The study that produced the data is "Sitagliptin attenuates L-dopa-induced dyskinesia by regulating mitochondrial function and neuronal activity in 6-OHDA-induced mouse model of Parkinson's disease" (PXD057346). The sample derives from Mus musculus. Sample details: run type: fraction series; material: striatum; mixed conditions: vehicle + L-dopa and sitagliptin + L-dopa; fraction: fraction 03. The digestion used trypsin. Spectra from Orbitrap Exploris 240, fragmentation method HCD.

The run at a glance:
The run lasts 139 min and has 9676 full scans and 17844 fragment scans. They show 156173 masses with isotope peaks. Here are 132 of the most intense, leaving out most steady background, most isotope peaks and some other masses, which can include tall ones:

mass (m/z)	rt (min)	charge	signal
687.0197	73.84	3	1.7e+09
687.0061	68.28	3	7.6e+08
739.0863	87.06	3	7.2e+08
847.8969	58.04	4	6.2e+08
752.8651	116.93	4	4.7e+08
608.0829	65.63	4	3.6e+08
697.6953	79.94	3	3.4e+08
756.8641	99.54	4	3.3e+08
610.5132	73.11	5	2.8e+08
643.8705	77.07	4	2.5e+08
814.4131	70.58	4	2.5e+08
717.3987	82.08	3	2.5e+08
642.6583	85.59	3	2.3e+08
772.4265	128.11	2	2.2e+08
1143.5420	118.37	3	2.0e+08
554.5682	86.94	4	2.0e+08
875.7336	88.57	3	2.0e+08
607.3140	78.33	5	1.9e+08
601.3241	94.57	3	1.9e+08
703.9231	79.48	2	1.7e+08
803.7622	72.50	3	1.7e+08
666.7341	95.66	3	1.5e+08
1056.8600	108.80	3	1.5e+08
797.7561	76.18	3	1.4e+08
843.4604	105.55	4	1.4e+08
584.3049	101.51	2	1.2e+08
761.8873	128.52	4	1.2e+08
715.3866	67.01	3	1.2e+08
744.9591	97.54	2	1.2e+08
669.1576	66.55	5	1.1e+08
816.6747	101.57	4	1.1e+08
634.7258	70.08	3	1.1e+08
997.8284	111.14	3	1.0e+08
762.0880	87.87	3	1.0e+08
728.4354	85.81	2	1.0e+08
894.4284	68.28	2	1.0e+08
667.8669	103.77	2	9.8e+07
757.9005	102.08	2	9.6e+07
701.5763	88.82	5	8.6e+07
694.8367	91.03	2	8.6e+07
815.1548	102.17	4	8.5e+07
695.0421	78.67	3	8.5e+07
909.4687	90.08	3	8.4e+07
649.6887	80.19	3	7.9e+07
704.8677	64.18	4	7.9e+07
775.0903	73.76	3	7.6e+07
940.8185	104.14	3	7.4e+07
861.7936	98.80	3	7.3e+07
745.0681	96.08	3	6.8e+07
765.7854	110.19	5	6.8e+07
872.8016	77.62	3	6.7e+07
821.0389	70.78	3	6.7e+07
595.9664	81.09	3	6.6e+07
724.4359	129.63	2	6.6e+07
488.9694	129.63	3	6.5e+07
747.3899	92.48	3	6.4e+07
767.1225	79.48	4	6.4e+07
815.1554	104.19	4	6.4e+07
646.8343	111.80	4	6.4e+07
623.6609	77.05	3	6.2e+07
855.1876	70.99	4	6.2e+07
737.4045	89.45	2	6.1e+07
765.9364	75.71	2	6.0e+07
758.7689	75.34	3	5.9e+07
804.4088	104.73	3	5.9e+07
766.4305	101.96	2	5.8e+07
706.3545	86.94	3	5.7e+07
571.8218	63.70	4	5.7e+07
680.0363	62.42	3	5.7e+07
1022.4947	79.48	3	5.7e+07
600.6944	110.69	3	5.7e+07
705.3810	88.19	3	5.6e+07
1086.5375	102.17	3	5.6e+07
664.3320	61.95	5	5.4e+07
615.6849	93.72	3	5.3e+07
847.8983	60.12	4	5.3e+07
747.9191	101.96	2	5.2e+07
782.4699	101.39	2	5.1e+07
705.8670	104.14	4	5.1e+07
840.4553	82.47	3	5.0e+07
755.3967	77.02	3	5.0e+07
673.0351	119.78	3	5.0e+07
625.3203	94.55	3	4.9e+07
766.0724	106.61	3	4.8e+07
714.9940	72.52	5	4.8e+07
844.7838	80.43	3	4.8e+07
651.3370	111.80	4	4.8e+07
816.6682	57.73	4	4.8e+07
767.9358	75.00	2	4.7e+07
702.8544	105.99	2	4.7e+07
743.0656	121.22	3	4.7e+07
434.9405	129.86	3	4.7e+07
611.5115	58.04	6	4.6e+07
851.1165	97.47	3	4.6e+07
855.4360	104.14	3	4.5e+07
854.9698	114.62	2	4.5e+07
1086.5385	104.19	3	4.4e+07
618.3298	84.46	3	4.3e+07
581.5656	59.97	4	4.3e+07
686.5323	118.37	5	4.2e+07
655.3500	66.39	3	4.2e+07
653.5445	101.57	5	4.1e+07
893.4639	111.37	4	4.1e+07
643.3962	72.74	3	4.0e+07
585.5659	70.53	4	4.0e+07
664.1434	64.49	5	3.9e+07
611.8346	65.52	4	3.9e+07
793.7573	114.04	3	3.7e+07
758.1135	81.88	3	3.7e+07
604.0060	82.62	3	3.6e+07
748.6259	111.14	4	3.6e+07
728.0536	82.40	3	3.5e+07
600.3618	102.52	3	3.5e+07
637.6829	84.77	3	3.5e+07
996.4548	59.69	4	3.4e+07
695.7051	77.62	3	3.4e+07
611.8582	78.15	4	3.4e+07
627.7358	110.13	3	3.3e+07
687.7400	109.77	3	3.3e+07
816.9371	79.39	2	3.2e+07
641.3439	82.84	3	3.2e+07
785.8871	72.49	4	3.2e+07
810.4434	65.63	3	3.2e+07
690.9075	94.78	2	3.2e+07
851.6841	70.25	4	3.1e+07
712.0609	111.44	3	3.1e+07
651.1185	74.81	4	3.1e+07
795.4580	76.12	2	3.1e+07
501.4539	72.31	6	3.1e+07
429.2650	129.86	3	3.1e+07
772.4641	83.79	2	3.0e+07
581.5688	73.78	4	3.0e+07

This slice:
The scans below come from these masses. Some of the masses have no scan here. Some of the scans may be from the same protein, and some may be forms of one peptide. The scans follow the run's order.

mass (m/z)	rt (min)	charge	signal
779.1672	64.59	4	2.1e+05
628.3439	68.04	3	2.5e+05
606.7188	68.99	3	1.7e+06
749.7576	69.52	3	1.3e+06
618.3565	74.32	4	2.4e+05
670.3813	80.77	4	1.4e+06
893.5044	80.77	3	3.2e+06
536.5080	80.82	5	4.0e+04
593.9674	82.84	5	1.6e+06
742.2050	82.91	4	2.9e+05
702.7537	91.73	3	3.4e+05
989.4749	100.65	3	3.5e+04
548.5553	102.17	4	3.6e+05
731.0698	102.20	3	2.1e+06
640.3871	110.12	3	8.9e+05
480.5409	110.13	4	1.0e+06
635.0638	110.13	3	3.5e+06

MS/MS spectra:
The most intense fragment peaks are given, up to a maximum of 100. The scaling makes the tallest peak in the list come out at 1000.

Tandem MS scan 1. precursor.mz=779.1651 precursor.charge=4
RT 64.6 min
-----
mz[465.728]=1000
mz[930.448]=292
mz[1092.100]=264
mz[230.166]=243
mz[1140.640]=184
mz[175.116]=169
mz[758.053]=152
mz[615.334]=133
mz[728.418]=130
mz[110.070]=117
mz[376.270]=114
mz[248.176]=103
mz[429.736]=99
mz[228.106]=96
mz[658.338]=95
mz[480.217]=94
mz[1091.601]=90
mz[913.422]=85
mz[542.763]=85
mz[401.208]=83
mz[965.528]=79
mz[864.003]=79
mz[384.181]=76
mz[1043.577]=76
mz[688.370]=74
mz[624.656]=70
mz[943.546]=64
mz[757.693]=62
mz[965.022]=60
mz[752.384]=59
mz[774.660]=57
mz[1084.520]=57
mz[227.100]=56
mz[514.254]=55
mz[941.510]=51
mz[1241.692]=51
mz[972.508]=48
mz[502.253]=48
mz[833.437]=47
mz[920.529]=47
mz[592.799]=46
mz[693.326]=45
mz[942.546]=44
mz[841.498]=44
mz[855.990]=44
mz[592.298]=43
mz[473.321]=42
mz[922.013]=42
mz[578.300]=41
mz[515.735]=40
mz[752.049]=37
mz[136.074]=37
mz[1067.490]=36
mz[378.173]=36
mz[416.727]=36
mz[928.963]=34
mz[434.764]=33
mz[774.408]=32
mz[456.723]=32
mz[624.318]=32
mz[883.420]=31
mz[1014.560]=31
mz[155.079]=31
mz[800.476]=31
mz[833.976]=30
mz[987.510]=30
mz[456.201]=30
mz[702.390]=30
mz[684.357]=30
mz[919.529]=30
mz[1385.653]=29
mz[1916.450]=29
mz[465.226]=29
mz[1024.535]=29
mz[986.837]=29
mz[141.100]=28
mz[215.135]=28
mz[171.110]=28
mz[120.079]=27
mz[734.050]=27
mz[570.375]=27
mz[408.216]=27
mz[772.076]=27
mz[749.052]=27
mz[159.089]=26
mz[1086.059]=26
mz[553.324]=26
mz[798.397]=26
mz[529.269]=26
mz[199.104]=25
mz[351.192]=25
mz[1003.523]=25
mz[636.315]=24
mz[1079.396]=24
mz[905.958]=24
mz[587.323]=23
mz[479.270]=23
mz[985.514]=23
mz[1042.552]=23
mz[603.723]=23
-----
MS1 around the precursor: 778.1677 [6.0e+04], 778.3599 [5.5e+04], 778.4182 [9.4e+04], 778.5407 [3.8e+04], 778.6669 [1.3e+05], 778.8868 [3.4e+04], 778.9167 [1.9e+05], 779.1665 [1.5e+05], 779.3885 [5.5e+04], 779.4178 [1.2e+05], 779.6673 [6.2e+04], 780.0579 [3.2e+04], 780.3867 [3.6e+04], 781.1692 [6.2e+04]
Peaks accounted for:
465.728 b6^2
930.448 b6
1092.100 y18^2 iso1
230.166 tag ion
1140.640 y10
175.116 y1
615.334 y5
728.418 y6
1091.601 y18^2
913.422 b6-NH3
542.763 b8^2
401.208 y3
965.528 y15^2 iso1
864.003 y13^2
384.181 y3-NH3
688.370 SN(+0.98)QK(+229.16) internal
624.656 b13^3 iso1
943.546 y8 iso1
965.022 y15^2
774.660 precursor-NH3^4 iso1
1084.520 b8
227.100 PE internal
514.254 b7^2
1241.692 y11
502.253 y4
592.799 b9^2 iso1
693.326 b11^2
942.546 y8
841.498 y7
592.298 b9^2
1067.490 b8-NH3
774.408 precursor-NH3^4
456.723 b6-H2O^2
624.318 b13^3
1014.560 y16^2
155.079 PG internal
456.201 PGVSN(+0.98) internal
702.390 N(+0.98)QK(+229.16)T internal
684.357 b3-NH3
1385.653 b11
215.135 TI internal
171.110 TP-CO internal
408.216 b5^2
159.089 Imm-W
798.397 b5-NH3
199.104 TP internal
351.192 b3^2
Peptide matches:
#1 (+229.16)-RWEGGDPGVSN(+0.98)QK(+229.16)TPTTILLTPER as its M+2 isotope: 0.90
Source protein: Heat shock 70 kDa protein 12A (Hspa12a, Q8K0U4)

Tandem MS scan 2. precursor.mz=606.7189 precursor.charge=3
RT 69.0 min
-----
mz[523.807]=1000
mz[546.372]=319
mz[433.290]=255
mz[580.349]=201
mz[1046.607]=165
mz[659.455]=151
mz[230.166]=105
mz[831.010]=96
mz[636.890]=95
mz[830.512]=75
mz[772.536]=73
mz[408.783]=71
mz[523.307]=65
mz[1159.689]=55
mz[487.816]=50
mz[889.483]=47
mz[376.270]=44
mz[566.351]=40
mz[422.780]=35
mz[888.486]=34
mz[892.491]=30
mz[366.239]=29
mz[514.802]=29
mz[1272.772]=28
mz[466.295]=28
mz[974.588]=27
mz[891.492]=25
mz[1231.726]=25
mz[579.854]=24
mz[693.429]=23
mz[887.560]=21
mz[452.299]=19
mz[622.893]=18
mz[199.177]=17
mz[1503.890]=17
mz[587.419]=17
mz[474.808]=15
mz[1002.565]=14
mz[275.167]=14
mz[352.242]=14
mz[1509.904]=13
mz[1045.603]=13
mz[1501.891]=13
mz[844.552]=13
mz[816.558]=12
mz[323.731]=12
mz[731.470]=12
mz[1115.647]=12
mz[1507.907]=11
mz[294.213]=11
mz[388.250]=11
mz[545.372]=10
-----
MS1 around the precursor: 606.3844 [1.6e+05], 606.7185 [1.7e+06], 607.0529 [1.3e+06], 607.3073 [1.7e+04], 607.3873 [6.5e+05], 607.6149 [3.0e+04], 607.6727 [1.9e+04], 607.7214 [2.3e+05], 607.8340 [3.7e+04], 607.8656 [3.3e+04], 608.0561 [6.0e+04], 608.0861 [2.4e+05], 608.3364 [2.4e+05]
Peaks accounted for:
523.807 b6^2
546.372 y3
433.290 y2
580.349 b7^2
1046.607 b6
659.455 y4
230.166 tag ion
636.890 b8^2
772.536 y5
1159.689 b7
376.270 y1
422.780 b4^2
366.239 b3^2
514.802 b6-H2O^2
1272.772 b8
466.295 b5^2
974.588 y7
1231.726 y10
693.429 b9^2
887.560 y6
587.419 b1
844.552 b4
816.558 a4
731.470 b3
294.213 b1^2
Peptide matches:
#1 (+229.16)-K(+229.16)SGLSDIILGK(+229.16): 0.99
Source protein: Epidermal growth factor receptor substrate 15-like 1 (Eps15l1, Q60902)

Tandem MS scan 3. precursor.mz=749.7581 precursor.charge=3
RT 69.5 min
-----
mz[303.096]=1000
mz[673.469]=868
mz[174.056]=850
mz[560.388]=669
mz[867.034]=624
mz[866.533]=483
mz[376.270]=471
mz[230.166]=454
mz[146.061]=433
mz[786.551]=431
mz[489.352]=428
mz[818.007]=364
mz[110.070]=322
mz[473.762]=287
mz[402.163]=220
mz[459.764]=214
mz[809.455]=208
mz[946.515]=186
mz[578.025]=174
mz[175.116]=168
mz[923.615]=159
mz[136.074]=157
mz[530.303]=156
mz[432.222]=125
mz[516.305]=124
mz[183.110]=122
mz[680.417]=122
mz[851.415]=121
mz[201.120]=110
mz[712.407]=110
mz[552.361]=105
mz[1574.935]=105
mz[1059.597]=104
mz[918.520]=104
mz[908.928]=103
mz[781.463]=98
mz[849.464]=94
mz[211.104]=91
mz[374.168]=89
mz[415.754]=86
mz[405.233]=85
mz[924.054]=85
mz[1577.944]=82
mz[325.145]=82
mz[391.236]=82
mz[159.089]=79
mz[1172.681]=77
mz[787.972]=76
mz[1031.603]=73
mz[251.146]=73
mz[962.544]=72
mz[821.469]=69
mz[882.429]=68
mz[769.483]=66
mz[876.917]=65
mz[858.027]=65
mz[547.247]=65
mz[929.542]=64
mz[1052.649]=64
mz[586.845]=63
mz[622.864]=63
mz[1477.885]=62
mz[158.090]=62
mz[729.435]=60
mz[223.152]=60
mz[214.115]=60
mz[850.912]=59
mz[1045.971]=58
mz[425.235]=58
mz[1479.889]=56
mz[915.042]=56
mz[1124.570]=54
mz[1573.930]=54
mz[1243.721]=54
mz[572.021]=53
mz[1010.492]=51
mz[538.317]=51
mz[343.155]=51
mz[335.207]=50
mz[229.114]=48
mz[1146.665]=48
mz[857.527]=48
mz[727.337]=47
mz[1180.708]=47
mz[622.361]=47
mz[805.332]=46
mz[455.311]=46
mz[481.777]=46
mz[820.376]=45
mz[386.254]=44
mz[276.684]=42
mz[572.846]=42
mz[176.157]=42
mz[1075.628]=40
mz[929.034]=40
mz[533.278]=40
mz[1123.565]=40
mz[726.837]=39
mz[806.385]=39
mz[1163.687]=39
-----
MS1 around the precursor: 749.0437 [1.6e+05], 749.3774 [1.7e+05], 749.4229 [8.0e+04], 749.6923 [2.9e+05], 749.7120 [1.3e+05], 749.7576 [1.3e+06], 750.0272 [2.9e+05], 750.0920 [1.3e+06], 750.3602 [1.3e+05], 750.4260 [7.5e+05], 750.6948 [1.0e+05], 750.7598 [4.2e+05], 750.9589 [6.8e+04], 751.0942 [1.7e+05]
Peaks accounted for:
303.096 b2
673.469 y4
174.056 b1
560.388 y3
867.034 y11^2 iso1
866.533 y11^2
376.270 y1
230.166 tag ion
146.061 a1
786.551 y5
489.352 y2
818.007 y10^2
110.070 Imm-H
402.163 b3
809.455 PPK(+229.16)QE internal
946.515 PPK(+229.16)QEH internal
923.615 y6
680.417 PPK(+229.16)Q internal
201.120 EV-CO internal
712.407 PK(+229.16)QE internal
552.361 PPK(+229.16) internal
849.464 PK(+229.16)QEH internal
211.104 EV-H2O internal
374.168 a3
325.145 EVN-H2O internal
251.146 HL internal
962.544 PK(+229.16)QEHL internal
769.483 y9^2
858.027 y11-NH3^2
1052.649 y7
223.152 HL-CO internal
214.115 VN internal
915.042 y12-NH3^2
343.155 EVN internal
229.114 EV internal
857.527 y11-H2O^2
1180.708 y8
455.311 PK(+229.16) internal
1163.687 y8-NH3
Peptide matches:
#1 (+42.01)-MEVNPPK(+229.16)QEHLLALK(+229.16): 0.99
Source protein: Trafficking protein particle complex subunit 13 (Trappc13, Q3TIR1)

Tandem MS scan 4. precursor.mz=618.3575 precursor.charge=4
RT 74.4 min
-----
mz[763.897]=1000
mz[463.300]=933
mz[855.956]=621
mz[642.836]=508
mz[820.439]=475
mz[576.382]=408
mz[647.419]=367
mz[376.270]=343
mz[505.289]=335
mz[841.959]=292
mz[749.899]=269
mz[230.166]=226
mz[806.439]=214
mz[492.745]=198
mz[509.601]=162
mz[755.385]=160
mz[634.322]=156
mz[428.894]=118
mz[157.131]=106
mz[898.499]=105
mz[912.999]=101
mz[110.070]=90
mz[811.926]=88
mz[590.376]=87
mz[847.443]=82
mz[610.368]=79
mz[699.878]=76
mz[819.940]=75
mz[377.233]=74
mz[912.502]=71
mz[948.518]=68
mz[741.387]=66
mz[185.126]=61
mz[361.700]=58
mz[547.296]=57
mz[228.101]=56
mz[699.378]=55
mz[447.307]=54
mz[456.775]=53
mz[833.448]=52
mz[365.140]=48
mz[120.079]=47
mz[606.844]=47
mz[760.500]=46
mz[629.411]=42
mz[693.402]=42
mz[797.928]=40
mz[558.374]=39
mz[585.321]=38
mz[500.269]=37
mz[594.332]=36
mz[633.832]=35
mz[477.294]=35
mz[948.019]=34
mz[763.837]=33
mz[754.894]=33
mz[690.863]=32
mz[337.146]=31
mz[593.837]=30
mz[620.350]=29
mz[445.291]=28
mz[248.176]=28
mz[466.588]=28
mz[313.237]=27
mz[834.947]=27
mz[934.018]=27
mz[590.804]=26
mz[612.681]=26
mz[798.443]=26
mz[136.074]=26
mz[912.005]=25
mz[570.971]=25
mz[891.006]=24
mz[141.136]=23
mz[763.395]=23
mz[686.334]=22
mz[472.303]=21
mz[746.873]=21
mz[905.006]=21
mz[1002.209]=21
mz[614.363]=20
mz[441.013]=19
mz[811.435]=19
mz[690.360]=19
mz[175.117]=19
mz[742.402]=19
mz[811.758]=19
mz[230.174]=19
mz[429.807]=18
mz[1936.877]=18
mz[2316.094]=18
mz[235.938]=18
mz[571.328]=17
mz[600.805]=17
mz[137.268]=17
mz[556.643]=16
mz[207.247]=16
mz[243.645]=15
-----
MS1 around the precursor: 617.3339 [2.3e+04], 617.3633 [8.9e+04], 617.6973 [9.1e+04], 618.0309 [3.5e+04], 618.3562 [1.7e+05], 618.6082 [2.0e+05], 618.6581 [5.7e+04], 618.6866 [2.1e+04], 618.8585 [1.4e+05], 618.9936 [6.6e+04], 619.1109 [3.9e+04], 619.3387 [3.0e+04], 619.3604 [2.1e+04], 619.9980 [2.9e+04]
Peaks accounted for:
763.897 b10^2
463.300 y2
855.956 b12^2
642.836 b8^2
820.439 b11^2
576.382 y3
647.419 y4
376.270 y1
230.166 tag ion
509.601 b10^3
755.385 b10-NH3^2
634.322 b8-NH3^2
428.894 b8^3
157.131 LA-CO internal
912.999 b13^2 iso1
811.926 b11-NH3^2
847.443 b12-NH3^2
699.878 b9^2 iso1
912.502 b13^2
948.518 b14^2 iso1
185.126 LA internal
547.296 b11^3
699.378 b9^2
456.775 b5^2
760.500 y5
629.411 y4-H2O
558.374 y3-H2O
585.321 b7^2
633.832 b8-H2O^2
948.019 b14^2
754.894 b10-H2O^2
690.863 b9-NH3^2
445.291 y2-H2O
466.588 b9^3
570.971 b12^3
811.435 b11-H2O^2
Peptide matches:
#1 (+229.16)-LRRQEQEDLELAIALSK(+229.16): 0.99
Source protein: Epidermal growth factor receptor substrate 15-like 1 (Eps15l1, Q60902)

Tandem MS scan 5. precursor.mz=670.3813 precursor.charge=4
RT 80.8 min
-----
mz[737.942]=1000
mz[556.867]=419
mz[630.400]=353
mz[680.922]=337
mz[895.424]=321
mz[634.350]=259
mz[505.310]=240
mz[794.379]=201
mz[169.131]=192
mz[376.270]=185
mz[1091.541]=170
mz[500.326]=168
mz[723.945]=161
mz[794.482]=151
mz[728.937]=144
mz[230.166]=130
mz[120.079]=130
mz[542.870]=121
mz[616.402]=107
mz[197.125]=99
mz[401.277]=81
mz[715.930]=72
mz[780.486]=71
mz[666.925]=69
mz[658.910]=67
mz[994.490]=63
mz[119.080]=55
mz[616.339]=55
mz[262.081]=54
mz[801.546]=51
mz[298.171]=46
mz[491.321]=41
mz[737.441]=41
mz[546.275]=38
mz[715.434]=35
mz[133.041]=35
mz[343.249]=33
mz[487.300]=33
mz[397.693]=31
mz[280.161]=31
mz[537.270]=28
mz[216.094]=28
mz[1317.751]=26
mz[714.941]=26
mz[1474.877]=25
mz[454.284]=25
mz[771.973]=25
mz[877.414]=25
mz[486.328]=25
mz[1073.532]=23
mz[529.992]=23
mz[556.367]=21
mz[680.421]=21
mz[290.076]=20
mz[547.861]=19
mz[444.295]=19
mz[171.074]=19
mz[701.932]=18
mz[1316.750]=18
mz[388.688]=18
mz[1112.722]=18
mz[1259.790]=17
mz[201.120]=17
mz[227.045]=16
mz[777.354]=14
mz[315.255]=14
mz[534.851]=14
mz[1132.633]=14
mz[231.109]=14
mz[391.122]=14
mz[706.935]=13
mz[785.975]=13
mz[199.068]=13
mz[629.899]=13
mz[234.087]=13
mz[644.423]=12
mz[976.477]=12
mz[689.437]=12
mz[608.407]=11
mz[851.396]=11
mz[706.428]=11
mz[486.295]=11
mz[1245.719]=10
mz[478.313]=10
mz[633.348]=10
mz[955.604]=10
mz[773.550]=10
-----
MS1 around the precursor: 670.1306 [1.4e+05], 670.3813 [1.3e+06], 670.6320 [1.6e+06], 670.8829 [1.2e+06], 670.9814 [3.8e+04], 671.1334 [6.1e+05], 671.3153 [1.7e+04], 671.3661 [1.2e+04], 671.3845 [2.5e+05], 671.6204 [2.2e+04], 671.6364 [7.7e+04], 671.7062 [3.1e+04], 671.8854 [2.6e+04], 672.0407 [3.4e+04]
Peaks accounted for:
737.942 b9^2
556.867 b6^2
630.400 b7^2
680.922 b8^2
895.424 y5
634.350 y3
505.310 y2
794.379 y4
169.131 PV-CO internal
376.270 y1
1091.541 y7
500.326 b5^2
794.482 b10^2
728.937 b9-H2O^2
230.166 tag ion
120.079 Imm-F
197.125 PV internal
401.277 b3^2
994.490 y6
616.339 y3-H2O
262.081 TC(+57.02) internal
801.546 b3
298.171 PVT internal
491.321 b5-H2O^2
546.275 y7^2
133.041 Imm-C(cam)
343.249 b1
487.300 y2-H2O
397.693 y4^2
280.161 PVT-H2O internal
537.270 y7-H2O^2
216.094 TN internal
1474.877 b9
877.414 y5-H2O
1073.532 y7-H2O
290.076 C(+57.02)E internal
547.861 b6-H2O^2
444.295 b2
388.688 y4-H2O^2
1112.722 b6
1259.790 b7
201.120 VT internal
777.354 y4-NH3
315.255 a1
391.122 TC(+57.02)E internal
785.975 b10-NH3^2
234.087 TC(+57.02)-CO internal
976.477 y6-H2O
773.550 a3
Peptide matches:
#1 (+229.16)-LTK(+229.16)PTLFTNIPVTC(+57.02)EEK(+229.16): 0.99
Source protein: Trafficking protein particle complex subunit 13 (Trappc13, Q3TIR1)

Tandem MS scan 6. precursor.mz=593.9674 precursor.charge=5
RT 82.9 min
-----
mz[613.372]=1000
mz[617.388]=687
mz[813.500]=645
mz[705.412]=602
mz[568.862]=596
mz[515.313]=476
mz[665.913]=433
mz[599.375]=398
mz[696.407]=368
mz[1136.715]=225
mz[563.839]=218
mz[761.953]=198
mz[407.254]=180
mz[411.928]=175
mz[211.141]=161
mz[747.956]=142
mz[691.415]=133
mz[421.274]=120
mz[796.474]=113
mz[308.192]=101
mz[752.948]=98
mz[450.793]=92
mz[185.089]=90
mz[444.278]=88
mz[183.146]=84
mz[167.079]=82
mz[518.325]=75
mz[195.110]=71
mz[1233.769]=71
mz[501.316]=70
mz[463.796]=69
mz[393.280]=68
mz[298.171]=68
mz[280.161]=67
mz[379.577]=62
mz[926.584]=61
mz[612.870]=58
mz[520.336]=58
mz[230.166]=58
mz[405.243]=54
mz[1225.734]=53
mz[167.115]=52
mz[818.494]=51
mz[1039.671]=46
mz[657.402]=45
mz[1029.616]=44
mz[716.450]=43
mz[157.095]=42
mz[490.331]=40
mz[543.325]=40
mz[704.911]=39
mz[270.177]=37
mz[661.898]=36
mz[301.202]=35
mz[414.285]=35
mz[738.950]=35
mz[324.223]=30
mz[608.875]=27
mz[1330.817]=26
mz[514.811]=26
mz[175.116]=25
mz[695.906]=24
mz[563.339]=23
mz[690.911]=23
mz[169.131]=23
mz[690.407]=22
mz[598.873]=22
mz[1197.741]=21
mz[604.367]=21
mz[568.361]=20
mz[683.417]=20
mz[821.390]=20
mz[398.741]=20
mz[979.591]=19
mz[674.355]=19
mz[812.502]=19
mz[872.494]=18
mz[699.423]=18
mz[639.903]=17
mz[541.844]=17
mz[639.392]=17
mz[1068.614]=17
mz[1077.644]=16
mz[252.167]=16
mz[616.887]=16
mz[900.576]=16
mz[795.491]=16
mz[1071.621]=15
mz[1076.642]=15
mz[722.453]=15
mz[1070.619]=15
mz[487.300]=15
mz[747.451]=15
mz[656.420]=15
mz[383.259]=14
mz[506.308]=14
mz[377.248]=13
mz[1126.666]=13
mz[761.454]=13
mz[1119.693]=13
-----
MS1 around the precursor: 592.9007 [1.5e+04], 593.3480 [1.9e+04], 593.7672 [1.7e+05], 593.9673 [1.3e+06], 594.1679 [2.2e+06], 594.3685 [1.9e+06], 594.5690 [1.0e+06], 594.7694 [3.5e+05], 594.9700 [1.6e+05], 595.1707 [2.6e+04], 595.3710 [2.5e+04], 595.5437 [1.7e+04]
Peaks accounted for:
613.372 b7^2
617.388 y9^2
813.500 y5
705.412 b9^2
568.862 y8^2
515.313 b5^2
665.913 y10^2
696.407 b9-H2O^2
1136.715 y8
563.839 b6^2
761.953 b10^2
407.254 y5^2
411.928 y9^3
211.141 LP internal
421.274 ILPP internal
796.474 y5-NH3
308.192 LPP internal
752.948 b10-H2O^2
450.793 b4^2
185.089 PS internal
444.278 y10^3
183.146 LP-CO internal
167.079 PS-H2O internal
518.325 PPPLI internal
195.110 PP internal
1233.769 y9
463.796 y6^2
298.171 PSI internal
280.161 PSI-H2O internal
379.577 y8^3
926.584 y6
520.336 y7^2
230.166 tag ion
405.243 LPPP internal
1225.734 b7
167.115 PP-CO internal
818.494 b11^2
1039.671 y7
657.402 y10-NH3^2
1029.616 b5
716.450 y4
157.095 PS-CO internal
543.325 b3
661.898 b8^2
301.202 b1
414.285 b2
324.223 ILP internal
608.875 y9-NH3^2
1330.817 y10
175.116 y1
1197.741 a7
604.367 b7-H2O^2
683.417 K(+229.16)EPV internal
398.741 y5-NH3^2
699.423 y4-NH3
639.392 PPSK(+229.16) internal
900.576 b4
795.491 y5-H2O
722.453 y11^2
487.300 EK(+229.16) internal
506.308 b5-H2O^2
1126.666 b6
1119.693 y8-NH3
Peptide matches:
#1 (+229.16)-ALEK(+229.16)EPVPSILPPPLIPPSK(+229.16)R: 0.99
Source protein: Epidermal growth factor receptor substrate 15-like 1 (Eps15l1, Q60902)

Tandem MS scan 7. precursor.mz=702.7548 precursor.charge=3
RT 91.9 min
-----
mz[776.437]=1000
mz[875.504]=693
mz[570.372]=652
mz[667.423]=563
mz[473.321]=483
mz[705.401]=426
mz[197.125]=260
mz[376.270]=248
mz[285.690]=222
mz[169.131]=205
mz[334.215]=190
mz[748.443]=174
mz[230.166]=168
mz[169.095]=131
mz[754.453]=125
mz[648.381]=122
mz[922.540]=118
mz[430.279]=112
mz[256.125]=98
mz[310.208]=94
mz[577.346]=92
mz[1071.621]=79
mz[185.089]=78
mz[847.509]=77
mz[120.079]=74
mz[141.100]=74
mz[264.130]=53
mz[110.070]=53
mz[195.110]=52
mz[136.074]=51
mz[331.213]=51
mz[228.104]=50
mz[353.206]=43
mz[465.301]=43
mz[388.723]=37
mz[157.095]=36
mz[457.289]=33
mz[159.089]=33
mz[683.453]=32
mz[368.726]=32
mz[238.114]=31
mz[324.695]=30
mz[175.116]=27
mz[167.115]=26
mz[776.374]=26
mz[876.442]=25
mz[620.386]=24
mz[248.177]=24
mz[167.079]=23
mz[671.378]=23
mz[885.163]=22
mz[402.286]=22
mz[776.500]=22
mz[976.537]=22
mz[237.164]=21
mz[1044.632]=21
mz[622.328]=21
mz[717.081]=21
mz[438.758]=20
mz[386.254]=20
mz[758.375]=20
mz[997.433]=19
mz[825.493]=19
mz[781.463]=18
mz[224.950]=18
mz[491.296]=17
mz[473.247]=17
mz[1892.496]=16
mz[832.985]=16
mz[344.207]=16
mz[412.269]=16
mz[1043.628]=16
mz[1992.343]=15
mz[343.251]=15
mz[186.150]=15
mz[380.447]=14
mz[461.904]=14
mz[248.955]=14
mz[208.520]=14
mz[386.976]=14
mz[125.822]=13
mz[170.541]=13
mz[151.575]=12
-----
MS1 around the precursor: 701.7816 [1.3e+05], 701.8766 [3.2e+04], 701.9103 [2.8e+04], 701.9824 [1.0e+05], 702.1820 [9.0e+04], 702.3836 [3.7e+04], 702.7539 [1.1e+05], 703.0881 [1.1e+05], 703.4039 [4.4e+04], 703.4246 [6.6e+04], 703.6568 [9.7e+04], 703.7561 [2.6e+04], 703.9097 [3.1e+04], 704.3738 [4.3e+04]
Peaks accounted for:
776.437 b6
875.504 b7
570.372 y3
667.423 y4
473.321 y2
705.401 b5
197.125 VP internal
376.270 y1
285.690 y3^2
169.131 VP-CO internal
334.215 y4^2
748.443 a6
230.166 tag ion
169.095 PA internal
754.453 y5
648.381 b4
922.540 y7
430.279 b2
256.125 PAS internal
310.208 PVL internal
577.346 b3
1071.621 b9
185.089 SP internal
847.509 a7
120.079 Imm-F
141.100 PA-CO internal
195.110 PP internal
331.213 b1
157.095 SP-CO internal
368.726 y5-H2O^2
238.114 PAS-H2O internal
167.115 PP-CO internal
620.386 a4
167.079 SP-H2O internal
402.286 a2
237.164 y2^2
825.493 y6
412.269 b2-H2O
1043.628 a9
Peptide matches:
#1 (+229.16)-TVFAGAVPVLPASPPPK(+229.16): 0.99
Source protein: Epidermal growth factor receptor substrate 15-like 1 (Eps15l1, Q60902)

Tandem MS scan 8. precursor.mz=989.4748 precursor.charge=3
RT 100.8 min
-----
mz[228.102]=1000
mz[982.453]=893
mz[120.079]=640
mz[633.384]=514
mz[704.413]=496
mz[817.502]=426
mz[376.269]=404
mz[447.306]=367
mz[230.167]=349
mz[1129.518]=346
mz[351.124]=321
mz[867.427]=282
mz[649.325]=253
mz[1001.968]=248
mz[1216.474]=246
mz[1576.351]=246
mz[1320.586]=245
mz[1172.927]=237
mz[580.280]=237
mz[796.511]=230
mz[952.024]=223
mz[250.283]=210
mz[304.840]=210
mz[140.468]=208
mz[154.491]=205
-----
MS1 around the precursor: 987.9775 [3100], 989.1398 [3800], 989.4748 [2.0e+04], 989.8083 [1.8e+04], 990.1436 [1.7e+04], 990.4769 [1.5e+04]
Peaks accounted for:
982.453 b8
120.079 Imm-F
633.384 y3
704.413 y4
817.502 y5
376.269 y1
447.306 y2
230.167 tag ion
1129.518 b9
867.427 b7
649.325 b5
Peptide matches:
#1 (+229.16)-TSSSGFADFTSFGNEEQQLAWAK(+229.16): 0.90
Source protein: Epidermal growth factor receptor substrate 15-like 1 (Eps15l1, Q60902)

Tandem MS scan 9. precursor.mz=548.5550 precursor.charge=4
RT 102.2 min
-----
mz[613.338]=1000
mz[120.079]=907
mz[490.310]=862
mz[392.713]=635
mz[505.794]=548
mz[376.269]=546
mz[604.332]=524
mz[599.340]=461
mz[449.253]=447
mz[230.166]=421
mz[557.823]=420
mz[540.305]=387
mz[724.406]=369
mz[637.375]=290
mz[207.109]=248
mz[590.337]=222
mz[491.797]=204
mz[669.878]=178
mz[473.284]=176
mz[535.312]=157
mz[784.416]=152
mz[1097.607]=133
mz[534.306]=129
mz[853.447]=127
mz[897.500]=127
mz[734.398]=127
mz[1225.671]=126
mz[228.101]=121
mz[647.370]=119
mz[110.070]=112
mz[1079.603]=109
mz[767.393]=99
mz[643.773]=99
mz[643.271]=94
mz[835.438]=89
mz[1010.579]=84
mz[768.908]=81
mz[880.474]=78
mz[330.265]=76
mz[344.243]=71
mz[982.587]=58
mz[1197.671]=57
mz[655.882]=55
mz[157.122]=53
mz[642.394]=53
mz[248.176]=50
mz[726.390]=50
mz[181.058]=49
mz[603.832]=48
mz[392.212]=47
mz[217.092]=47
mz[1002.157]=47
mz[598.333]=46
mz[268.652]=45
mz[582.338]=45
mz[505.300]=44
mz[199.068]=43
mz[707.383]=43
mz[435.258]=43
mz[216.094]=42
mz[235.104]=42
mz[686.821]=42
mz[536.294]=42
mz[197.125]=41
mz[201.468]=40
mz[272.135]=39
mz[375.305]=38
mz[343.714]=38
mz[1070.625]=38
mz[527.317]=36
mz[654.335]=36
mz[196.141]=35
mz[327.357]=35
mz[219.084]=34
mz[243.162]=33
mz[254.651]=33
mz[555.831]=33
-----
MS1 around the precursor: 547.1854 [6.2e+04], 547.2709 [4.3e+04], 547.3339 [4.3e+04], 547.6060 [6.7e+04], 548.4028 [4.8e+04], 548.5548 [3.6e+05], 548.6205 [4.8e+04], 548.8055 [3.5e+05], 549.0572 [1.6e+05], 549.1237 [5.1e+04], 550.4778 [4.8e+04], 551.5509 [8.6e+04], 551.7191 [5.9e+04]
Peaks accounted for:
613.338 b8^2
120.079 Imm-F
490.310 y2
392.713 b4^2
505.794 b6^2
376.269 y1
604.332 b8-H2O^2
449.253 b5^2
230.166 tag ion
540.305 b7-H2O^2
724.406 y4
637.375 y3
207.109 SF-CO internal
669.878 b9^2
473.284 y2-NH3
784.416 b4
1097.607 b7
853.447 y5
897.500 b5
734.398 b10^2
1225.671 b8
1079.603 b7-H2O
767.393 b4-NH3
835.438 y5-H2O
1010.579 b6
768.908 b11-H2O^2
880.474 b5-NH3
982.587 a6
1197.671 a8
217.092 SF-H2O internal
707.383 y4-NH3
216.094 SQ internal
235.104 SF internal
Peptide matches:
#1 (+229.16)-RPWDLISQLESFNK(+229.16): 0.99
Source protein: Junctional cadherin 5-associated protein (Jcad, Q5DTX6)

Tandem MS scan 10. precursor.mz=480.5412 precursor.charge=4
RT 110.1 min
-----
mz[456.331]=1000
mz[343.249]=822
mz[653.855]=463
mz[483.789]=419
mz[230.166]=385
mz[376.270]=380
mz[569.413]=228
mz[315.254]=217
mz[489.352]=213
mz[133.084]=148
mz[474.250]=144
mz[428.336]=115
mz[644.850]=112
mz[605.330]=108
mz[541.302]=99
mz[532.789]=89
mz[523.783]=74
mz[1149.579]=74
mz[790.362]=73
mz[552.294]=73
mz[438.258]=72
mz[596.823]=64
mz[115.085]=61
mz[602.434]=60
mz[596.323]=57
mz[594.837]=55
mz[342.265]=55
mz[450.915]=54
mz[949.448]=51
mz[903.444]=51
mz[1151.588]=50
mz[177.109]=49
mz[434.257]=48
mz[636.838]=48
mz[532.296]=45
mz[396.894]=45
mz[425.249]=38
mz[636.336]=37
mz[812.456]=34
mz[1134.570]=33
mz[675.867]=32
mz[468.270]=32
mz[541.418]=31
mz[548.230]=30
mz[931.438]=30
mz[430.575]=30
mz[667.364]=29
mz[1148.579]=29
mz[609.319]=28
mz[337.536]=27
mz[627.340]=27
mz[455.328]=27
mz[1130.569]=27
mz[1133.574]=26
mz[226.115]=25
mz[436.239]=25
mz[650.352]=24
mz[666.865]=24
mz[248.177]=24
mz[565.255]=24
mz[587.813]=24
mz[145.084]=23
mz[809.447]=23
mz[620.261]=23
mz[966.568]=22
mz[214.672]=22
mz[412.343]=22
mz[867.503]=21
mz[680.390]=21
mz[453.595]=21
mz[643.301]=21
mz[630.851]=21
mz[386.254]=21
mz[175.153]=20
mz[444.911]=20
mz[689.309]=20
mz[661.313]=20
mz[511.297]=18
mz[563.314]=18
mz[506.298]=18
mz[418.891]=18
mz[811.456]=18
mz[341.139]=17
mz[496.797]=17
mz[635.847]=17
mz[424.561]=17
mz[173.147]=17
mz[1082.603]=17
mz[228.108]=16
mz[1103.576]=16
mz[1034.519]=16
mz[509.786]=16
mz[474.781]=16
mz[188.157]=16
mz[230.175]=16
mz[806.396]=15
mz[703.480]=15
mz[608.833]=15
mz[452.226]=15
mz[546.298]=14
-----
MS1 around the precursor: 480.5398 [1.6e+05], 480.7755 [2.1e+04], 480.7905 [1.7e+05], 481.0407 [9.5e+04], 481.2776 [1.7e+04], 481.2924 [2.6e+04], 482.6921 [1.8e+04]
Peaks accounted for:
456.331 b2
343.249 b1
230.166 tag ion
376.270 y1
569.413 b3
315.254 a1
489.352 y2
428.336 a2
602.434 y3
675.867 y10^2
541.418 a3
667.364 y10-H2O^2 iso1
627.340 y9^2
226.115 PQ internal
666.865 y10-H2O^2
563.314 y8^2
1103.576 b8
703.480 y4
Peptide matches:
#1 (+229.16)-IIIPQDVGLTILK(+229.16) and a calcium ion in place of two protons (+37.947 Da), position not fixed by the fragments: 0.90
Source protein: Heat shock 70 kDa protein 12A (Hspa12a, Q8K0U4)

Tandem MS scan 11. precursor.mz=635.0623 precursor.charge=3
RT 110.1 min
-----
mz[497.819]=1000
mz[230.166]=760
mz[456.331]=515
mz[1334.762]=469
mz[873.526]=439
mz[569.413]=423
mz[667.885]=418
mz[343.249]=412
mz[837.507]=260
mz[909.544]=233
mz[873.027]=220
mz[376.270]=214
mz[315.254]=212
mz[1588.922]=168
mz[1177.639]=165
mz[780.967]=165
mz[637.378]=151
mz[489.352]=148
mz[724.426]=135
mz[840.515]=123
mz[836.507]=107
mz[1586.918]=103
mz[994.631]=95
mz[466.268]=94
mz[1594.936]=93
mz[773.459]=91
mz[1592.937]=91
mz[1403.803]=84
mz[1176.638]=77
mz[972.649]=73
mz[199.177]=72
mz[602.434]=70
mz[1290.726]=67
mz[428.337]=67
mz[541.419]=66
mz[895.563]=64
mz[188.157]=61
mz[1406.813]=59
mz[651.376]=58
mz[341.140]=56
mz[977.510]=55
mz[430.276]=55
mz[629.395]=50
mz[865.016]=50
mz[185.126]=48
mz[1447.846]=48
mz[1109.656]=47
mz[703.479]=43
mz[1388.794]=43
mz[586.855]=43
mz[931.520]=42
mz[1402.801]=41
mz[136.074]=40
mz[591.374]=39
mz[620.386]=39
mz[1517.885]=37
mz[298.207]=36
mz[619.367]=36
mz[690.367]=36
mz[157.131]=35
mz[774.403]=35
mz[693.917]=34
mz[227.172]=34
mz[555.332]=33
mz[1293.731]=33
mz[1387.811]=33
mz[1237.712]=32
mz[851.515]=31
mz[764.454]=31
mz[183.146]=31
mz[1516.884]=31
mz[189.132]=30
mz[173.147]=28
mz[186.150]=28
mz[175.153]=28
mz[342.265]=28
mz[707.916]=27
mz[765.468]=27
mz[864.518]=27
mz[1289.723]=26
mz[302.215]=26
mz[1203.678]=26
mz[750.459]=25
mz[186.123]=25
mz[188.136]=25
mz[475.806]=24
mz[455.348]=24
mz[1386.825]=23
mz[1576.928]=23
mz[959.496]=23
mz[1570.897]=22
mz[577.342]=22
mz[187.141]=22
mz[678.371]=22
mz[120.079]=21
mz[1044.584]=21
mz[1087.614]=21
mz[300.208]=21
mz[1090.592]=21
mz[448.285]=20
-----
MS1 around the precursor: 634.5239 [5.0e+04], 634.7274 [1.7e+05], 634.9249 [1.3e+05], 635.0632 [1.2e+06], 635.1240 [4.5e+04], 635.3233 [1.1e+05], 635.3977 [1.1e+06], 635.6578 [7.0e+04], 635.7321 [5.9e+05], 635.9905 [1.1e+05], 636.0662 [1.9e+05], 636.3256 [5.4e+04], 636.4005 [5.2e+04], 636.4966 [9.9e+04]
Peaks accounted for: no ion series assigned
Peptide matches: no peptide assigned

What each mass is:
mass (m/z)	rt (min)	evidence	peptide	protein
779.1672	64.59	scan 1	(+229.16)-RWEGGDPGVSN(+0.98)QK(+229.16)TPTTILLTPER as its M+2 isotope	Hspa12a
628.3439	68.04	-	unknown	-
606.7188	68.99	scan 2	(+229.16)-K(+229.16)SGLSDIILGK(+229.16)	Eps15l1
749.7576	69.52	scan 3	(+42.01)-MEVNPPK(+229.16)QEHLLALK(+229.16)	Trappc13
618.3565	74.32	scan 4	(+229.16)-LRRQEQEDLELAIALSK(+229.16)	Eps15l1
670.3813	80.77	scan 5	(+229.16)-LTK(+229.16)PTLFTNIPVTC(+57.02)EEK(+229.16)	Trappc13
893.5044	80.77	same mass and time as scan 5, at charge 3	(+229.16)-LTK(+229.16)PTLFTNIPVTC(+57.02)EEK(+229.16)	Trappc13
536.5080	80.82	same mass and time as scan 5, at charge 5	(+229.16)-LTK(+229.16)PTLFTNIPVTC(+57.02)EEK(+229.16)	Trappc13
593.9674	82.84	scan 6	(+229.16)-ALEK(+229.16)EPVPSILPPPLIPPSK(+229.16)R	Eps15l1
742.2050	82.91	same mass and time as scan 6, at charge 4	(+229.16)-ALEK(+229.16)EPVPSILPPPLIPPSK(+229.16)R	Eps15l1
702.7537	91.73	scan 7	(+229.16)-TVFAGAVPVLPASPPPK(+229.16)	Eps15l1
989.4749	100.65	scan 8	(+229.16)-TSSSGFADFTSFGNEEQQLAWAK(+229.16)	Eps15l1
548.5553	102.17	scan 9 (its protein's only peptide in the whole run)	(+229.16)-RPWDLISQLESFNK(+229.16)	Jcad (rests on one peptide)
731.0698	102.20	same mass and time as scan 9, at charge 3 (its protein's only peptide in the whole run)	(+229.16)-RPWDLISQLESFNK(+229.16)	Jcad (rests on one peptide)
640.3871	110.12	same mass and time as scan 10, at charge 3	(+229.16)-IIIPQDVGLTILK(+229.16) plus a calcium ion in place of two protons (+37.947 Da), site not determined	Hspa12a
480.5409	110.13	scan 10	(+229.16)-IIIPQDVGLTILK(+229.16) with a calcium ion in place of two protons (+37.947 Da); the site is not settled	Hspa12a
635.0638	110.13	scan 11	unknown	-

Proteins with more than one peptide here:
- Scans 1 and 10: 2 peptides of Heat shock 70 kDa protein 12A (Hspa12a, Q8K0U4). These scans cover residues 86-109 and 504-516 of its 675 residues.
- Scans 2, 4, 6, 7 and 8: 5 peptides of Epidermal growth factor receptor substrate 15-like 1 (Eps15l1, Q60902). These scans cover residues 45-55, 194-214, 217-233, 850-872 and 886-902 of its 907 residues.
- Scans 3 and 5: 2 peptides of Trafficking protein particle complex subunit 13 (Trappc13, Q3TIR1). These scans cover residues 1-15 and 19-35 of its 417 residues.